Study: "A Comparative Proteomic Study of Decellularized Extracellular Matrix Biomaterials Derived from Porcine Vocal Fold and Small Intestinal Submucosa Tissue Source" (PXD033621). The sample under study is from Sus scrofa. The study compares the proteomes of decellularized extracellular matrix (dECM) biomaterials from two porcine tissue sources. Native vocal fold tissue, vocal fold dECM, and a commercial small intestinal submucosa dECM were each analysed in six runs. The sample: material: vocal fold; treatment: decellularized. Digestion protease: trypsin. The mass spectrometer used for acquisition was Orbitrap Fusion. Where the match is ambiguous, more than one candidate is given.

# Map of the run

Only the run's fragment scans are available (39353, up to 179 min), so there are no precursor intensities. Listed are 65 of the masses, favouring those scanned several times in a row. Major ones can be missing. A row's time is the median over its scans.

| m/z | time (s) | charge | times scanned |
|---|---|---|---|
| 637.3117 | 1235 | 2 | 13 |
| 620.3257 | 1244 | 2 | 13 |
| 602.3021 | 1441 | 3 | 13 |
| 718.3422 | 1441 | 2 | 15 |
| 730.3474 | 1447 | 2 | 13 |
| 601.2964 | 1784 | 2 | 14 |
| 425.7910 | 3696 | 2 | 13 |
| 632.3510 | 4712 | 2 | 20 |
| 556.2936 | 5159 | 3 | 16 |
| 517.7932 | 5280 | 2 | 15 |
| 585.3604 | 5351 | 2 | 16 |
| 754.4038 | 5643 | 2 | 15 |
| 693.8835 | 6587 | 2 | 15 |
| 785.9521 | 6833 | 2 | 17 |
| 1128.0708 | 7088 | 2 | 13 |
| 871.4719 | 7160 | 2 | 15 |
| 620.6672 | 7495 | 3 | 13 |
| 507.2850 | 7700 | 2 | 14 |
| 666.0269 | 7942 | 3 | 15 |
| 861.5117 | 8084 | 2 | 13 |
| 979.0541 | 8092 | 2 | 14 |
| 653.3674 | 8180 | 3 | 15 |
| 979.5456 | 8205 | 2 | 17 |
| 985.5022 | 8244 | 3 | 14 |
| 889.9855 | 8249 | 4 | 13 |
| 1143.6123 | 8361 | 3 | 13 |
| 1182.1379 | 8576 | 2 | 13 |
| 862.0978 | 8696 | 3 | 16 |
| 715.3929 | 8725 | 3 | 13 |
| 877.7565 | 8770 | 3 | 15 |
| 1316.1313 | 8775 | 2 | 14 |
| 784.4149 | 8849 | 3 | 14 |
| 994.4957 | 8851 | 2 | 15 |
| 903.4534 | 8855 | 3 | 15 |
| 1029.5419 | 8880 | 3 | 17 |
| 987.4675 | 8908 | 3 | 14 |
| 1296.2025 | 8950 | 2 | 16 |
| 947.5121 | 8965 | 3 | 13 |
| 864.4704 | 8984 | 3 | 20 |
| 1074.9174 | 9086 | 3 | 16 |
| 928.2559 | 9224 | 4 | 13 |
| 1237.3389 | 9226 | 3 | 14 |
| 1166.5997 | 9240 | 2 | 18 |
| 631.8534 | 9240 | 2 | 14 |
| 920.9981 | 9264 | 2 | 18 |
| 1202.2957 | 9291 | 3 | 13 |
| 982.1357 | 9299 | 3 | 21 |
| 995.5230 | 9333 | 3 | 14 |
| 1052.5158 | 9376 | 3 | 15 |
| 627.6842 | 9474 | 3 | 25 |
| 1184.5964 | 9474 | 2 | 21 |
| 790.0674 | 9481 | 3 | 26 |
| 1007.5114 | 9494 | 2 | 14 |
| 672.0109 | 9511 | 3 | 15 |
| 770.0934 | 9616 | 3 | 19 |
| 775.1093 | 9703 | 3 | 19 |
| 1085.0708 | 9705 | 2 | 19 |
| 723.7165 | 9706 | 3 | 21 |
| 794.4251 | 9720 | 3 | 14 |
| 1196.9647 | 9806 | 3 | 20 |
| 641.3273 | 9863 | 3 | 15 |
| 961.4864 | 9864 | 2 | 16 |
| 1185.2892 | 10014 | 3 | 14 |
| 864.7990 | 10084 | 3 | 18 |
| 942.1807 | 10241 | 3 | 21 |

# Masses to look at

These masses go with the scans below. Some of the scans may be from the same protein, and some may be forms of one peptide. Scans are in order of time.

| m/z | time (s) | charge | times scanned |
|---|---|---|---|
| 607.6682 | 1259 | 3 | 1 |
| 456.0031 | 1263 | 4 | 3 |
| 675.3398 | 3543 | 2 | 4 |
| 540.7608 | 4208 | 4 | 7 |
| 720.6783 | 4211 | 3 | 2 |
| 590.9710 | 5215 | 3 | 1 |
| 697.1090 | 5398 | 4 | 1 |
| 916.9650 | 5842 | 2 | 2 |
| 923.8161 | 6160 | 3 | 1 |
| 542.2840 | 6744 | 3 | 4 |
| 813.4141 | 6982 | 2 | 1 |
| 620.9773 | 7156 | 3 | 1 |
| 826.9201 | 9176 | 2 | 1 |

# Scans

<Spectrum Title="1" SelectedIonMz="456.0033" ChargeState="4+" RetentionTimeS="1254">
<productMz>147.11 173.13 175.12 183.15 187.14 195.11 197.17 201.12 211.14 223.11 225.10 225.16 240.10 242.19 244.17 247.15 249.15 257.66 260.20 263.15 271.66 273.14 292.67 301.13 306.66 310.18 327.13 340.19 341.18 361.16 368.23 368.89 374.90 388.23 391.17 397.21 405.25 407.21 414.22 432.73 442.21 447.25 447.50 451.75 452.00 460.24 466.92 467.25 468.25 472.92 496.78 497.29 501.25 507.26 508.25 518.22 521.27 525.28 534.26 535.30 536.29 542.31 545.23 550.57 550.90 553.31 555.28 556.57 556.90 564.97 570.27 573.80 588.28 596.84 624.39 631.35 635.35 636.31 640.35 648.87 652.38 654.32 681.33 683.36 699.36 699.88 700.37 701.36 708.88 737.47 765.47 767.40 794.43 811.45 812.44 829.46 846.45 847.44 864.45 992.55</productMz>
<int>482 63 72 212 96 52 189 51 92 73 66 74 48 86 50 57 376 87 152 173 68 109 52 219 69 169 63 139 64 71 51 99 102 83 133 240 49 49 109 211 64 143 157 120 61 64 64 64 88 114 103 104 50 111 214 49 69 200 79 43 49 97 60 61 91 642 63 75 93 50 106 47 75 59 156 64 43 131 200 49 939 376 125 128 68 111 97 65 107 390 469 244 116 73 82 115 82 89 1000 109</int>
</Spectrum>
What it could be:
* KIYHSSIKPLEQSYK 99%
Protein: Sarcalumenin (SRL, F1RK48)
Peak identities: y1 at 147.11, y2 at 310.18, y3 at 397.21, y4 at 525.28, y5 at 654.32, y6 at 767.40, y7 at 864.45, y7++ at 432.73, y8 at 992.55, y8++ at 496.78, y9++ at 553.31, y10++ at 596.84, y11++ at 640.35, y12++ at 708.88, y12+++ at 472.92, y14+++ at 564.97, b2 at 242.19, b3 at 405.25, b4 at 542.31, b4++ at 271.66, b7 at 829.46, b11++ at 648.87, y4-H2O at 507.26, y4-NH3 at 508.25, y5-H2O at 636.31, y7-H2O at 846.45, y7-NH3 at 847.44, y11-H2O++ at 631.35, y12-H2O++ at 699.88, y12-NH3++ at 700.37, b2-NH3 at 225.16, b3-NH3 at 388.23, b4-NH3++ at 263.15, b5-NH3++ at 306.66, b7-H2O at 811.45, b7-NH3 at 812.44, precursor-NH3++++ at 451.75, internal-SI-CO at 173.13, internal-PL-CO at 183.15, internal-SI at 201.12, internal-PL at 211.14, internal-HS at 225.10, internal-YH-CO at 273.14, internal-YH at 301.13, internal-PLE at 340.19, internal-IYH at 414.22, internal-PLEQ at 468.25, internal-IYHS at 501.25, internal-PLEQS at 555.28, precursor-NH3++++ iso1 at 452.00

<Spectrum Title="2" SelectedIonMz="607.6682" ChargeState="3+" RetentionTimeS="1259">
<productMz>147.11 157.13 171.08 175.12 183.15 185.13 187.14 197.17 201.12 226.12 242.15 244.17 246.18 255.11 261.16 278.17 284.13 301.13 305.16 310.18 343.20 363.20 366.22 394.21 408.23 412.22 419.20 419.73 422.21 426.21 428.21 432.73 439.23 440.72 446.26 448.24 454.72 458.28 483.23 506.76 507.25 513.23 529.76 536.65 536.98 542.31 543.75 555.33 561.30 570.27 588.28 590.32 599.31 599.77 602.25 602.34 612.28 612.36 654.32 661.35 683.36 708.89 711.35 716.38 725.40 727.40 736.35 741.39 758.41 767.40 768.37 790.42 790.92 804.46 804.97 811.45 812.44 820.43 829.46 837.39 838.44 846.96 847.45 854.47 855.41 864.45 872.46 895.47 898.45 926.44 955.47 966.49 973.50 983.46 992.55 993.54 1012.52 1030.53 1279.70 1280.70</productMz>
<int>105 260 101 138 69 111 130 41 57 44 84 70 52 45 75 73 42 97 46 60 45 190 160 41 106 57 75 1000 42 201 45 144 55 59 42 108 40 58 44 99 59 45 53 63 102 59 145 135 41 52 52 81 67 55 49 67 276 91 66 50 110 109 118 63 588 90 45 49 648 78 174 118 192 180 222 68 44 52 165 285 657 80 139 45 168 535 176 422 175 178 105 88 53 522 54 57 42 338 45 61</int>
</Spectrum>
The same neutral mass as scan 1, at another charge and at about the same time. The peaks in common include that scan's y1, y2, y5, y6, y7, y7++, y8 and y12++.
What it could be:
* KIYHSSIKPLEQSYK 99%
Protein: Sarcalumenin (SRL, F1RK48)
Peak identities: y1 at 147.11, y2 at 310.18, y5 at 654.32, y6 at 767.40, y7 at 864.45, y7++ at 432.73, y8 at 992.55, y11 at 1279.70, y12++ at 708.89, y13++ at 790.42, y14++ at 846.96, b4 at 542.31, b6 at 716.38, b7 at 829.46, y4-H2O at 507.25, y14-NH3++ at 838.44, b7-H2O at 811.45, b7-NH3 at 812.44, y13++ iso1 at 790.92, y11 iso1 at 1280.70

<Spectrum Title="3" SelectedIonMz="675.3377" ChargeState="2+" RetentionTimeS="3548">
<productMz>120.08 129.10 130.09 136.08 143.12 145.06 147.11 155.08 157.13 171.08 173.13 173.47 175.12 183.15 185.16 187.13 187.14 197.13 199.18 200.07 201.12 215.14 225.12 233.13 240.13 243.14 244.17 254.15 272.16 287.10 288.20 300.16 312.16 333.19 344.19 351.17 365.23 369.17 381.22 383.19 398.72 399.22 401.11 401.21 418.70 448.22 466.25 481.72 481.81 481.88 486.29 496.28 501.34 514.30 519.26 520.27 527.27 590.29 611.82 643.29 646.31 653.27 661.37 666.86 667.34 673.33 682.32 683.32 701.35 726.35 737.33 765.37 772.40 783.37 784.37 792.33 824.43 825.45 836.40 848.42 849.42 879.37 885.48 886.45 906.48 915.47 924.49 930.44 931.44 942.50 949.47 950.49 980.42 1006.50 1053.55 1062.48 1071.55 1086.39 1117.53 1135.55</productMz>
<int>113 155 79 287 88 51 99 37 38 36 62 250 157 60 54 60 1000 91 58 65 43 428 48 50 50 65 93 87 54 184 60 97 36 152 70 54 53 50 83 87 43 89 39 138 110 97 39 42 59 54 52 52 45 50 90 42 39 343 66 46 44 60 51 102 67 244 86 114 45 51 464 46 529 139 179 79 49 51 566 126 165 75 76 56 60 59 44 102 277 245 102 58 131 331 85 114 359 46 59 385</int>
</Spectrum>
What it could be:
* TIEGIVM(ox)AADSAR 99%
Protein: Sarcalumenin (SRL, F1RK48)
Peak identities: y1 at 175.12, y3 at 333.19, y4 at 448.22, y5 at 519.26, y6 at 590.29, y7 at 737.33, y7++ at 369.17, y8 at 836.40, y8++ at 418.70, y9 at 949.47, y10 at 1006.50, y11 at 1135.55, b2 at 215.14, b3 at 344.19, b4 at 401.21, b5 at 514.30, y7-CH4SO at 673.33, y8-CH4SO at 772.40, y9-CH4SO at 885.48, y10-CH4SO at 942.50, y11-CH4SO at 1071.55, y11-H2O at 1117.53, b2-H2O at 197.13, b4-H2O at 383.19, b5-H2O at 496.28, a2 at 187.14, a5 at 486.29, internal-IEG at 300.16, internal-EGIV at 399.22

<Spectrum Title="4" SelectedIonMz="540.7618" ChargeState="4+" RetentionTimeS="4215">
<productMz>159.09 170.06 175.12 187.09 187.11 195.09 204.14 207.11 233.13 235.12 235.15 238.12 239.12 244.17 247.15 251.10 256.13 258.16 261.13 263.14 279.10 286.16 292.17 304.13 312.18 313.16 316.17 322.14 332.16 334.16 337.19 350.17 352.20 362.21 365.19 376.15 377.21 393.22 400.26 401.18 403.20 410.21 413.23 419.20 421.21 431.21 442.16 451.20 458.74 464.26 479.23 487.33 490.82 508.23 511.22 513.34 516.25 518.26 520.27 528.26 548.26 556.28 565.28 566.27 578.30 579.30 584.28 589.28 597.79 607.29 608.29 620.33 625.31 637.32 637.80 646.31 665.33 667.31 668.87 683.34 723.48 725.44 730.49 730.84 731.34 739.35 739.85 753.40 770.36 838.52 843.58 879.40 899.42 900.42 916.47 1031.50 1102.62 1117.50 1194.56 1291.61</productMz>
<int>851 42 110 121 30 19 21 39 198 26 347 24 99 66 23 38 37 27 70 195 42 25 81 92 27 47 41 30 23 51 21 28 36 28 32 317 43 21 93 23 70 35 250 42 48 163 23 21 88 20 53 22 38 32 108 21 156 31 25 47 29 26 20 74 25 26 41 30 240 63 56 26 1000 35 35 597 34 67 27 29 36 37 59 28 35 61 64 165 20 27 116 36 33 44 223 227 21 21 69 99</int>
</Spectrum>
What it could be:
* VYVSSFWPYDYKPDTHR 99%
Protein: Sarcalumenin (SRL, F1RK48)
Peak identities: y1 at 175.12, y2 at 312.18, y3 at 413.23, y4 at 528.26, y5 at 625.31, y5++ at 313.16, y6 at 753.40, y6++ at 377.21, y7 at 916.47, y7++ at 458.74, y8 at 1031.50, y8++ at 516.25, y9 at 1194.56, y9++ at 597.79, y10 at 1291.61, y10++ at 646.31, y10+++ at 431.21, y11++ at 739.35, b2 at 263.14, b3 at 362.21, b6 at 683.34, y4-NH3 at 511.22, y5-H2O at 607.29, y5-NH3 at 608.29, y10-NH3++ at 637.80, y11-NH3++ at 730.84, b5-H2O at 518.26, b6-H2O at 665.33, a2 at 235.15, internal-VS at 187.11, internal-PY-CO at 233.13, internal-TH at 239.12, internal-YD-CO at 251.10, internal-PY at 261.13, internal-YD at 279.10, internal-YK at 292.17, internal-SSF-H2O at 304.13, internal-SSF at 322.14, internal-YVS-H2O at 332.16, internal-FW at 334.16, internal-YVS at 350.17, internal-PYD at 376.15, internal-YDY at 442.16, internal-PDTH at 451.20, internal-SSFW at 508.23, internal-PYDYK at 667.31, W immonium at 159.09, y11-NH3++ iso1 at 731.34, y11++ iso1 at 739.85

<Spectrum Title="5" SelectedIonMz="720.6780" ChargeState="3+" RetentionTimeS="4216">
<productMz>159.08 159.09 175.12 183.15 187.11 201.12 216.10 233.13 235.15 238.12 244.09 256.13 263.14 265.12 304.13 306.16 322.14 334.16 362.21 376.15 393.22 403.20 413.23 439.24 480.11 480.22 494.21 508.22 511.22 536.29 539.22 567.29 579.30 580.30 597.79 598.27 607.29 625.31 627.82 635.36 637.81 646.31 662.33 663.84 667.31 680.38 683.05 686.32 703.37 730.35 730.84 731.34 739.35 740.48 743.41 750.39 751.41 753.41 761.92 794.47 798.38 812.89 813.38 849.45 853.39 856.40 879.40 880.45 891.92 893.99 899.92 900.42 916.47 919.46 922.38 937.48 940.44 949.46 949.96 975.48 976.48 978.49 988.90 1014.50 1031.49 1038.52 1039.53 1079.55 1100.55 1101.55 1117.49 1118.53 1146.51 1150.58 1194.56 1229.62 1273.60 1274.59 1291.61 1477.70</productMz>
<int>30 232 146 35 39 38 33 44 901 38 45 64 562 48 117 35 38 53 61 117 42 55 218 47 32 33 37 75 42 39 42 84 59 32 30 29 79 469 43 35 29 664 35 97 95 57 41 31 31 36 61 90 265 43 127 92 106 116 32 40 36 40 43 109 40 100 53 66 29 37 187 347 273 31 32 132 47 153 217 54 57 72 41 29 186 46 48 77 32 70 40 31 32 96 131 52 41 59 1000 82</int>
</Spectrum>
The same neutral mass as scan 4, in a different charge state and at about the same time. The peaks in common include scan 4's y6, y7, y8, y9, y9++, y10, y10++ and y11++.
What it could be:
* VYVSSFWPYDYKPDTHR 99%
Protein: Sarcalumenin (SRL, F1RK48)
Peak identities: y1 at 175.12, y3 at 413.23, y5 at 625.31, y6 at 753.41, y7 at 916.47, y8 at 1031.49, y9 at 1194.56, y9++ at 597.79, y10 at 1291.61, y10++ at 646.31, y11 at 1477.70, y11++ at 739.35, y12++ at 812.89, y13++ at 856.40, y14++ at 899.92, y15++ at 949.46, b2 at 263.14, b3 at 362.21, y4-NH3 at 511.22, y5-H2O at 607.29, y10-H2O at 1273.60, y10-NH3 at 1274.59, y11-H2O++ at 730.35, y11-NH3++ at 730.84, y15-H2O++ at 940.44, a2 at 235.15, internal-VS at 187.11, internal-SSF-H2O at 304.13, internal-FW-CO at 306.16, internal-SSF at 322.14, internal-FW at 334.16, internal-PYD at 376.15, internal-SSFW at 508.22, internal-PYDY at 539.22, internal-PYDYK at 667.31, W immonium at 159.09, y12++ iso1 at 813.38, y14++ iso1 at 900.42, y15++ iso1 at 949.96
Probable second peptide in the scan: KLQWM(ox)GGGTFTGEALQYTR, 3+, precursor 720.69. Ions: y3 at 439.24, y4 at 567.29, y5 at 680.38, y6 at 751.41, y8 at 937.48, b9 at 975.48, y9 at 1038.52

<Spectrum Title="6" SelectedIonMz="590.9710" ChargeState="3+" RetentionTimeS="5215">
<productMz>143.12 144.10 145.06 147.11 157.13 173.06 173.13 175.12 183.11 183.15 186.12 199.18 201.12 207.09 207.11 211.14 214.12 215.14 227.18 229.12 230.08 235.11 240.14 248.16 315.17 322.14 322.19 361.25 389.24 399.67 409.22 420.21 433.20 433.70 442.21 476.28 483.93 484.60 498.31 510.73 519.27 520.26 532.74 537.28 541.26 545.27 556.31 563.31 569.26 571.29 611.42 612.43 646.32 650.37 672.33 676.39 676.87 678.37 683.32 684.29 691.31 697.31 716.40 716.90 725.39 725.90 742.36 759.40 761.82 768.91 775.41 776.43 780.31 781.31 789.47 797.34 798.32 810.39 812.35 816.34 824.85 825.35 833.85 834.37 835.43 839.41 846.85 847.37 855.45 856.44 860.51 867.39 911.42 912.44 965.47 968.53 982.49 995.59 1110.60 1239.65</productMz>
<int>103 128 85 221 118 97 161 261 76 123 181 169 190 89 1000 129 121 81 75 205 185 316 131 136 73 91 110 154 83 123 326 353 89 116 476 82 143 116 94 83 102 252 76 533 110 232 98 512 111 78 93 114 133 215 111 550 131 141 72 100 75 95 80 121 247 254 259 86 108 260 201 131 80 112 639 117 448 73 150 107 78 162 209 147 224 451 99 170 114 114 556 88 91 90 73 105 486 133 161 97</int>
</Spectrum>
What it could be:
* SFSPLEKFGQNFLEK 99%
Protein: Sarcalumenin (SRL, F1RK48)
Peak identities: y1 at 147.11, y3 at 389.24, y7 at 835.43, y8 at 982.49, y9 at 1110.60, y10 at 1239.65, y11++ at 676.87, y12++ at 725.39, y12+++ at 483.93, y13++ at 768.91, b2 at 235.11, b3 at 322.14, y7-H2O++ at 409.22, y8-NH3 at 965.47, y12-H2O++ at 716.40, a2 at 207.11, y12-H2O++ iso1 at 716.90, y12++ iso1 at 725.90

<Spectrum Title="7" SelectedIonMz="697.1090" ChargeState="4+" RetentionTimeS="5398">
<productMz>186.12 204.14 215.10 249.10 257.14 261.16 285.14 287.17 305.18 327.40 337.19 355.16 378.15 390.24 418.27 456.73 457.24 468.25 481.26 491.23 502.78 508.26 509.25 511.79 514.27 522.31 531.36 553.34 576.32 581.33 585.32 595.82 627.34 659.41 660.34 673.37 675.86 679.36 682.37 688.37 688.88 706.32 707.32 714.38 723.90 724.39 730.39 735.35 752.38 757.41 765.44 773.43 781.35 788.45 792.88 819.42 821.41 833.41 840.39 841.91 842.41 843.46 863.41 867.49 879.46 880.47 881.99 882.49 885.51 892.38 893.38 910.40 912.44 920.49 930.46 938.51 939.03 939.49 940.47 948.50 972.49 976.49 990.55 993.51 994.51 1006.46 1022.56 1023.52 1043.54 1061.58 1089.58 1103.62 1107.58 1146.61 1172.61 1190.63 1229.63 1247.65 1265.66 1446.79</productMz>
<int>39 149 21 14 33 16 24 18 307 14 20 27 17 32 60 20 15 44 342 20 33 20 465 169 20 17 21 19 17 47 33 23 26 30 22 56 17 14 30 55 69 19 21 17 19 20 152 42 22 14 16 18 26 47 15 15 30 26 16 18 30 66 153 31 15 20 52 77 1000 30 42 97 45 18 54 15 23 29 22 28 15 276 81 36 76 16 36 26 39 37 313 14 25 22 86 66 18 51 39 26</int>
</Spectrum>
What it could be:
* QHEITDGEITSKPM(ox)VLFLGPWSVGK 99%
Protein: Sarcalumenin (SRL, F1RK48)
Peak identities: y2 at 204.14, y4 at 390.24, y5 at 576.32, y6 at 673.37, y6++ at 337.19, y7 at 730.39, y9 at 990.55, y10 at 1103.62, y13 at 1446.79, y13++ at 723.90, y16++ at 881.99, b4 at 508.26, b7 at 781.35, b8 at 910.40, b15++ at 841.91, y2-H2O at 186.12, y19-H2O++ at 1022.56, b2-NH3 at 249.10, b3-NH3 at 378.15, b4-NH3 at 491.23, b6-H2O at 706.32, b8-H2O at 892.38, b8-NH3 at 893.38, b9-NH3 at 1006.46, y13++ iso1 at 724.39, b15++ iso1 at 842.41, y16++ iso1 at 882.49

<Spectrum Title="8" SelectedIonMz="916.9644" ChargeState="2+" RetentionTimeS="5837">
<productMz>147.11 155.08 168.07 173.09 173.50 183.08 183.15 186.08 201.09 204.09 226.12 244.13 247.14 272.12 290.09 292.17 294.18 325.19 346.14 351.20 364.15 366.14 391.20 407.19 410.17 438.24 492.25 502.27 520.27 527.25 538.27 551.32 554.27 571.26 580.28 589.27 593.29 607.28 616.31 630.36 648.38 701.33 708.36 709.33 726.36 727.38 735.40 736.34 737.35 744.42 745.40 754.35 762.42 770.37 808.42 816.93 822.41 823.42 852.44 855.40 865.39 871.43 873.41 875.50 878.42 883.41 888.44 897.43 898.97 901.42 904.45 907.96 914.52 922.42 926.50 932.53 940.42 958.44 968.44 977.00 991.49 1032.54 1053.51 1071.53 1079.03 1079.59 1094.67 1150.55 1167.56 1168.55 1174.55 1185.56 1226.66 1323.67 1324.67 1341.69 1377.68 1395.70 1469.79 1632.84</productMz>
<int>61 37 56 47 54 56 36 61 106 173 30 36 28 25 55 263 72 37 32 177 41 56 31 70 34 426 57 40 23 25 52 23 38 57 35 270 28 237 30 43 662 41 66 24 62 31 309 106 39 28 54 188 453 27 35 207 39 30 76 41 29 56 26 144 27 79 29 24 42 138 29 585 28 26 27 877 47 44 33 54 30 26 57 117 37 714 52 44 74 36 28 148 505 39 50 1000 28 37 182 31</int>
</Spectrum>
What it could be:
* EAYKDFFGINPISGFK 99%
Protein: Sarcalumenin (SRL, F1RK48)
Peak identities: y1 at 147.11, y2 at 294.18, y3 at 351.20, y4 at 438.24, y5 at 551.32, y6 at 648.38, y7 at 762.42, y8 at 875.50, y9 at 932.53, y10 at 1079.59, y11 at 1226.66, y12 at 1341.69, y13 at 1469.79, y13++ at 735.40, y14 at 1632.84, y14++ at 816.93, y15++ at 852.44, b2 at 201.09, b3 at 364.15, b4 at 492.25, b5 at 607.28, b6 at 754.35, b7 at 901.42, b8 at 958.44, b9 at 1071.53, b10 at 1185.56, b10++ at 593.29, b12 at 1395.70, b14++ at 770.37, y6-H2O at 630.36, y7-H2O at 744.42, y7-NH3 at 745.40, y9-H2O at 914.52, y12-H2O at 1323.67, y12-NH3 at 1324.67, y14-NH3++ at 808.42, b2-H2O at 183.08, b3-H2O at 346.14, b5-H2O at 589.27, b6-H2O at 736.34, b7-H2O at 883.41, b8-H2O at 940.42, b9-H2O at 1053.51, b9-H2O++ at 527.25, b10-H2O at 1167.56, b10-NH3 at 1168.55, b12-H2O at 1377.68, a2 at 173.09, a7 at 873.41, precursor-H2O++ at 907.96, internal-KD at 244.13, internal-YK at 292.17, internal-INP at 325.19, internal-KDF at 391.20, internal-YKD at 407.19, internal-DFF at 410.17, internal-PISGF at 502.27, internal-KDFF at 538.27, internal-YKDF at 554.27

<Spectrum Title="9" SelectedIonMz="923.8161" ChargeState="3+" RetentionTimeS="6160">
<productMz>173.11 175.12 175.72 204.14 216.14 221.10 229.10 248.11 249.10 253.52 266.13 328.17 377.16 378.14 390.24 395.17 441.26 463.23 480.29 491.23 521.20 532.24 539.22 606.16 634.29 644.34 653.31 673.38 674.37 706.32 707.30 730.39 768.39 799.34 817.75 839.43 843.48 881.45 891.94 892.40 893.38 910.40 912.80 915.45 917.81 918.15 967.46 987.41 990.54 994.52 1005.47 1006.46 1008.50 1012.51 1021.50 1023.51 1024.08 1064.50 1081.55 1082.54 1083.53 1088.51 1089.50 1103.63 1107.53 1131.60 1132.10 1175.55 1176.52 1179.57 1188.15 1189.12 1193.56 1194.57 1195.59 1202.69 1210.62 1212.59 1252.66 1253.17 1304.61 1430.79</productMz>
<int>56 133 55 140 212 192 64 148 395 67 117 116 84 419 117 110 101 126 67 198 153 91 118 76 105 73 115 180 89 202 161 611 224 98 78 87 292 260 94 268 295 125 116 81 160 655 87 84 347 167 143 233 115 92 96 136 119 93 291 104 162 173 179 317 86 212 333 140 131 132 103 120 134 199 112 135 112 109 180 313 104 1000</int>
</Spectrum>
Against scan 7, this peptide measures about 15.98 Da lighter. Shared peaks include that scan's b8, y2, y4, y6, y7, y9 and y10. Moved by the same mass: scan 7's y13 to 1430.79.
What it could be:
* QHEITDGEITSKPMVLFLGPWSVGK 99%
Protein: Sarcalumenin (SRL, F1RK48)
Peak identities: y2 at 204.14, y4 at 390.24, y6 at 673.38, y7 at 730.39, y8 at 843.48, y9 at 990.54, y10 at 1103.63, y11 at 1202.69, y13 at 1430.79, y21++ at 1131.60, y22++ at 1188.15, y23++ at 1252.66, b2 at 266.13, b3 at 395.17, b8 at 910.40, b2-H2O at 248.11, b2-NH3 at 249.10, b3-H2O at 377.16, b3-NH3 at 378.14, b4-NH3 at 491.23, b6-H2O at 706.32, b6-NH3 at 707.30, b8-NH3 at 893.38, b9-H2O at 1005.47, b9-NH3 at 1006.46, b11-H2O at 1193.56, b16-H2O++ at 881.45, precursor-H2O+++ at 917.81, precursor-NH3+++ at 918.15, internal-SK at 216.14, internal-PM at 229.10, internal-PMV at 328.17, internal-PMVL at 441.26, y21++ iso1 at 1132.10, y23++ iso1 at 1253.17

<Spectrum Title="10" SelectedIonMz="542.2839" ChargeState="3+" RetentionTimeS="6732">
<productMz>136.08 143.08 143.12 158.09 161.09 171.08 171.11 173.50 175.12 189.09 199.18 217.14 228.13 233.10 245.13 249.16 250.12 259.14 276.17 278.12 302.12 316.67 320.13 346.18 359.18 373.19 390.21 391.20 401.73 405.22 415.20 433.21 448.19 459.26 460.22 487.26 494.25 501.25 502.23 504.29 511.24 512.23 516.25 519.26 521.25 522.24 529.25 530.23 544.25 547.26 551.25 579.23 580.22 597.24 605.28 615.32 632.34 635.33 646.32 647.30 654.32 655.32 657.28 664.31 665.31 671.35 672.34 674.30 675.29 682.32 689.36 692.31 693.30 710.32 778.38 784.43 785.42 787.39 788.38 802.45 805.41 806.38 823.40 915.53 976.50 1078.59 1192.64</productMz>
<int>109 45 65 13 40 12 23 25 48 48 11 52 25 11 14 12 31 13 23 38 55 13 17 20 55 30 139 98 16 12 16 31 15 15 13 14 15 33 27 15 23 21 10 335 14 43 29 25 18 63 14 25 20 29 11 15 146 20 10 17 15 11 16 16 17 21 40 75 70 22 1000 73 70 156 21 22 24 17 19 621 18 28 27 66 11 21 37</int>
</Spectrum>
What it could be:
* STMINYLLGLENTR 99%
Protein: Sarcalumenin (SRL, F1RK48)
Peak identities: y1 at 175.12, y2 at 276.17, y3 at 390.21, y4 at 519.26, y5 at 632.34, y5++ at 316.67, y6 at 689.36, y7 at 802.45, y7++ at 401.73, y8 at 915.53, y9 at 1078.59, y10 at 1192.64, b2 at 189.09, b3 at 320.13, b4 at 433.21, b5 at 547.26, b6 at 710.32, b7 at 823.40, y1-NH3 at 158.09, y2-NH3 at 259.14, y3-NH3 at 373.19, y4-H2O at 501.25, y4-NH3 at 502.23, y5-NH3 at 615.32, y6-H2O at 671.35, y6-NH3 at 672.34, y7-H2O at 784.43, y7-NH3 at 785.42, b2-H2O at 171.08, b3-H2O at 302.12, b4-H2O at 415.20, b5-H2O at 529.25, b5-NH3 at 530.23, b6-H2O at 692.31, b7-NH3 at 806.38, a2 at 161.09, a4 at 405.22, a6 at 682.32, internal-LG-CO at 143.12, internal-LG at 171.11, internal-MI-CO at 217.14, internal-IN at 228.13, internal-TM at 233.10, internal-MI at 245.13, internal-NY-CO at 250.12, internal-NY at 278.12, internal-TMI at 346.18, internal-MIN at 359.18, internal-INY at 391.20, internal-TMIN at 460.22, internal-INYL at 504.29, internal-MINY at 522.24, Y immonium at 136.08

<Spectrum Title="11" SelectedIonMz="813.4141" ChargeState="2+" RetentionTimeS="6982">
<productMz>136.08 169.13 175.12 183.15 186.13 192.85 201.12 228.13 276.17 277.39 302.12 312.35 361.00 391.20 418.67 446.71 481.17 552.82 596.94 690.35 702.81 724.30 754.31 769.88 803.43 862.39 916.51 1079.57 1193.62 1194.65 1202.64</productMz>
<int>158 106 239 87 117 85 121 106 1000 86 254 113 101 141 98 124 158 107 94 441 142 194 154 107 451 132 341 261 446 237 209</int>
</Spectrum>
Relative to scan 10, this peptide measures about 0.98 Da heavier. Shared peaks include scan 10's y1 and y2. Moved by the same mass: scan 10's y3 to 391.20, y6 to 690.35, y7 to 803.43, y8 to 916.51, y9 to 1079.57.
What it could be:
* STMINYLLGLEN(deam)TR 99%
Protein: Sarcalumenin (SRL, F1RK48)
Peak identities: y1 at 175.12, y2 at 276.17, y3 at 391.20, y6 at 690.35, y7 at 803.43, y8 at 916.51, y9 at 1079.57, y10 at 1193.62, b3-H2O at 302.12, internal-IN at 228.13, Y immonium at 136.08

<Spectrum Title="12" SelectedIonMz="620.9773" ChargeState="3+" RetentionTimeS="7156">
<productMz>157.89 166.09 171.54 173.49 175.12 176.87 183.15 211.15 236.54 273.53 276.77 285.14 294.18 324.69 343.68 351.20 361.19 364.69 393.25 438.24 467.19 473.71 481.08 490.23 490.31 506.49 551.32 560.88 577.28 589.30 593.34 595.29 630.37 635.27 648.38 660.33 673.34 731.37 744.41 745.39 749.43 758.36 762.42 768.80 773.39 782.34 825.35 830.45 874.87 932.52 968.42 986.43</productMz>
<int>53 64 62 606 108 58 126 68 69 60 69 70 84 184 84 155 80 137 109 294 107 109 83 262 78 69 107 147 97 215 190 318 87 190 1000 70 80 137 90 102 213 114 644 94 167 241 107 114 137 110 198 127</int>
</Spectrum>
Against scan 8, this peptide measures about 28.00 Da heavier. Shared peaks include scan 8's y2, y3, y4, y5, y6, y7 and y9. Shifted by that mass: that scan's b5 to 635.27, b6 to 782.34, b8 to 986.43.
What it could be:
* (fo)-EAYKDFFGINPISGFK 80%
Protein: Sarcalumenin (SRL, F1RK48), if the peptide is right
Peak identities: y2 at 294.18, y3 at 351.20, y4 at 438.24, y5 at 551.32, y6 at 648.38, y6++ at 324.69, y7 at 762.42, y9 at 932.52, b5 at 635.27, b6 at 782.34, b8 at 986.43, y7-H2O at 744.41, y7-NH3 at 745.39, b8-H2O at 968.42, internal-PI-CO at 183.15, internal-PI at 211.15, internal-DFFG at 467.19

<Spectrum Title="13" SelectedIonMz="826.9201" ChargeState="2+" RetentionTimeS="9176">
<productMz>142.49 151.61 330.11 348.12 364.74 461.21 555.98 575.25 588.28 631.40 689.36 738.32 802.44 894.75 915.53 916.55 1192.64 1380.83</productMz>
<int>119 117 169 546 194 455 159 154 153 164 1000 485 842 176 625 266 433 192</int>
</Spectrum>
What it could be:
* (fo)-STMINYLLGLENTR 40%
Protein: Sarcalumenin (SRL, F1RK48), if the peptide is right
Peak identities: y6 at 689.36, y7 at 802.44, y8 at 915.53, y10 at 1192.64, b3 at 348.12, b4 at 461.21, b5 at 575.25, b6 at 738.32, b3-H2O at 330.11

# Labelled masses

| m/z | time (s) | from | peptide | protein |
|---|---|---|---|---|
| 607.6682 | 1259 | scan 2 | KIYHSSIKPLEQSYK | SRL |
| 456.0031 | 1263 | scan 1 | KIYHSSIKPLEQSYK | SRL |
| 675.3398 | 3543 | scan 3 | TIEGIVM(ox)AADSAR | SRL |
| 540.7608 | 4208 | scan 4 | VYVSSFWPYDYKPDTHR | SRL |
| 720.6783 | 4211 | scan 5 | VYVSSFWPYDYKPDTHR | SRL |
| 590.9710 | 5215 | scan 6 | SFSPLEKFGQNFLEK | SRL |
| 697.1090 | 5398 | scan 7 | QHEITDGEITSKPM(ox)VLFLGPWSVGK | SRL |
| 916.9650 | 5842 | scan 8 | EAYKDFFGINPISGFK | SRL |
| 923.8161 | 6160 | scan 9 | QHEITDGEITSKPMVLFLGPWSVGK | SRL |
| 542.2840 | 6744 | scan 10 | STMINYLLGLENTR | SRL |
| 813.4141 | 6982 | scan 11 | STMINYLLGLEN(deam)TR | SRL |
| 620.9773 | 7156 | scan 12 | (fo)-EAYKDFFGINPISGFK (uncertain) | SRL, if the peptide is right |
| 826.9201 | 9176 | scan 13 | (fo)-STMINYLLGLENTR (only a guess) | SRL, if the peptide is right |

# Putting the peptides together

- Scans 1, 2, 3, 4, 5, 6, 7, 8, 9, 10 and 11: 7 peptides of Sarcalumenin (SRL, F1RK48). These scans cover residues 393-407, 413-451, 476-503, 619-635 and 730-745 of its 804 residues. Scans 12 and 13 may belong here too.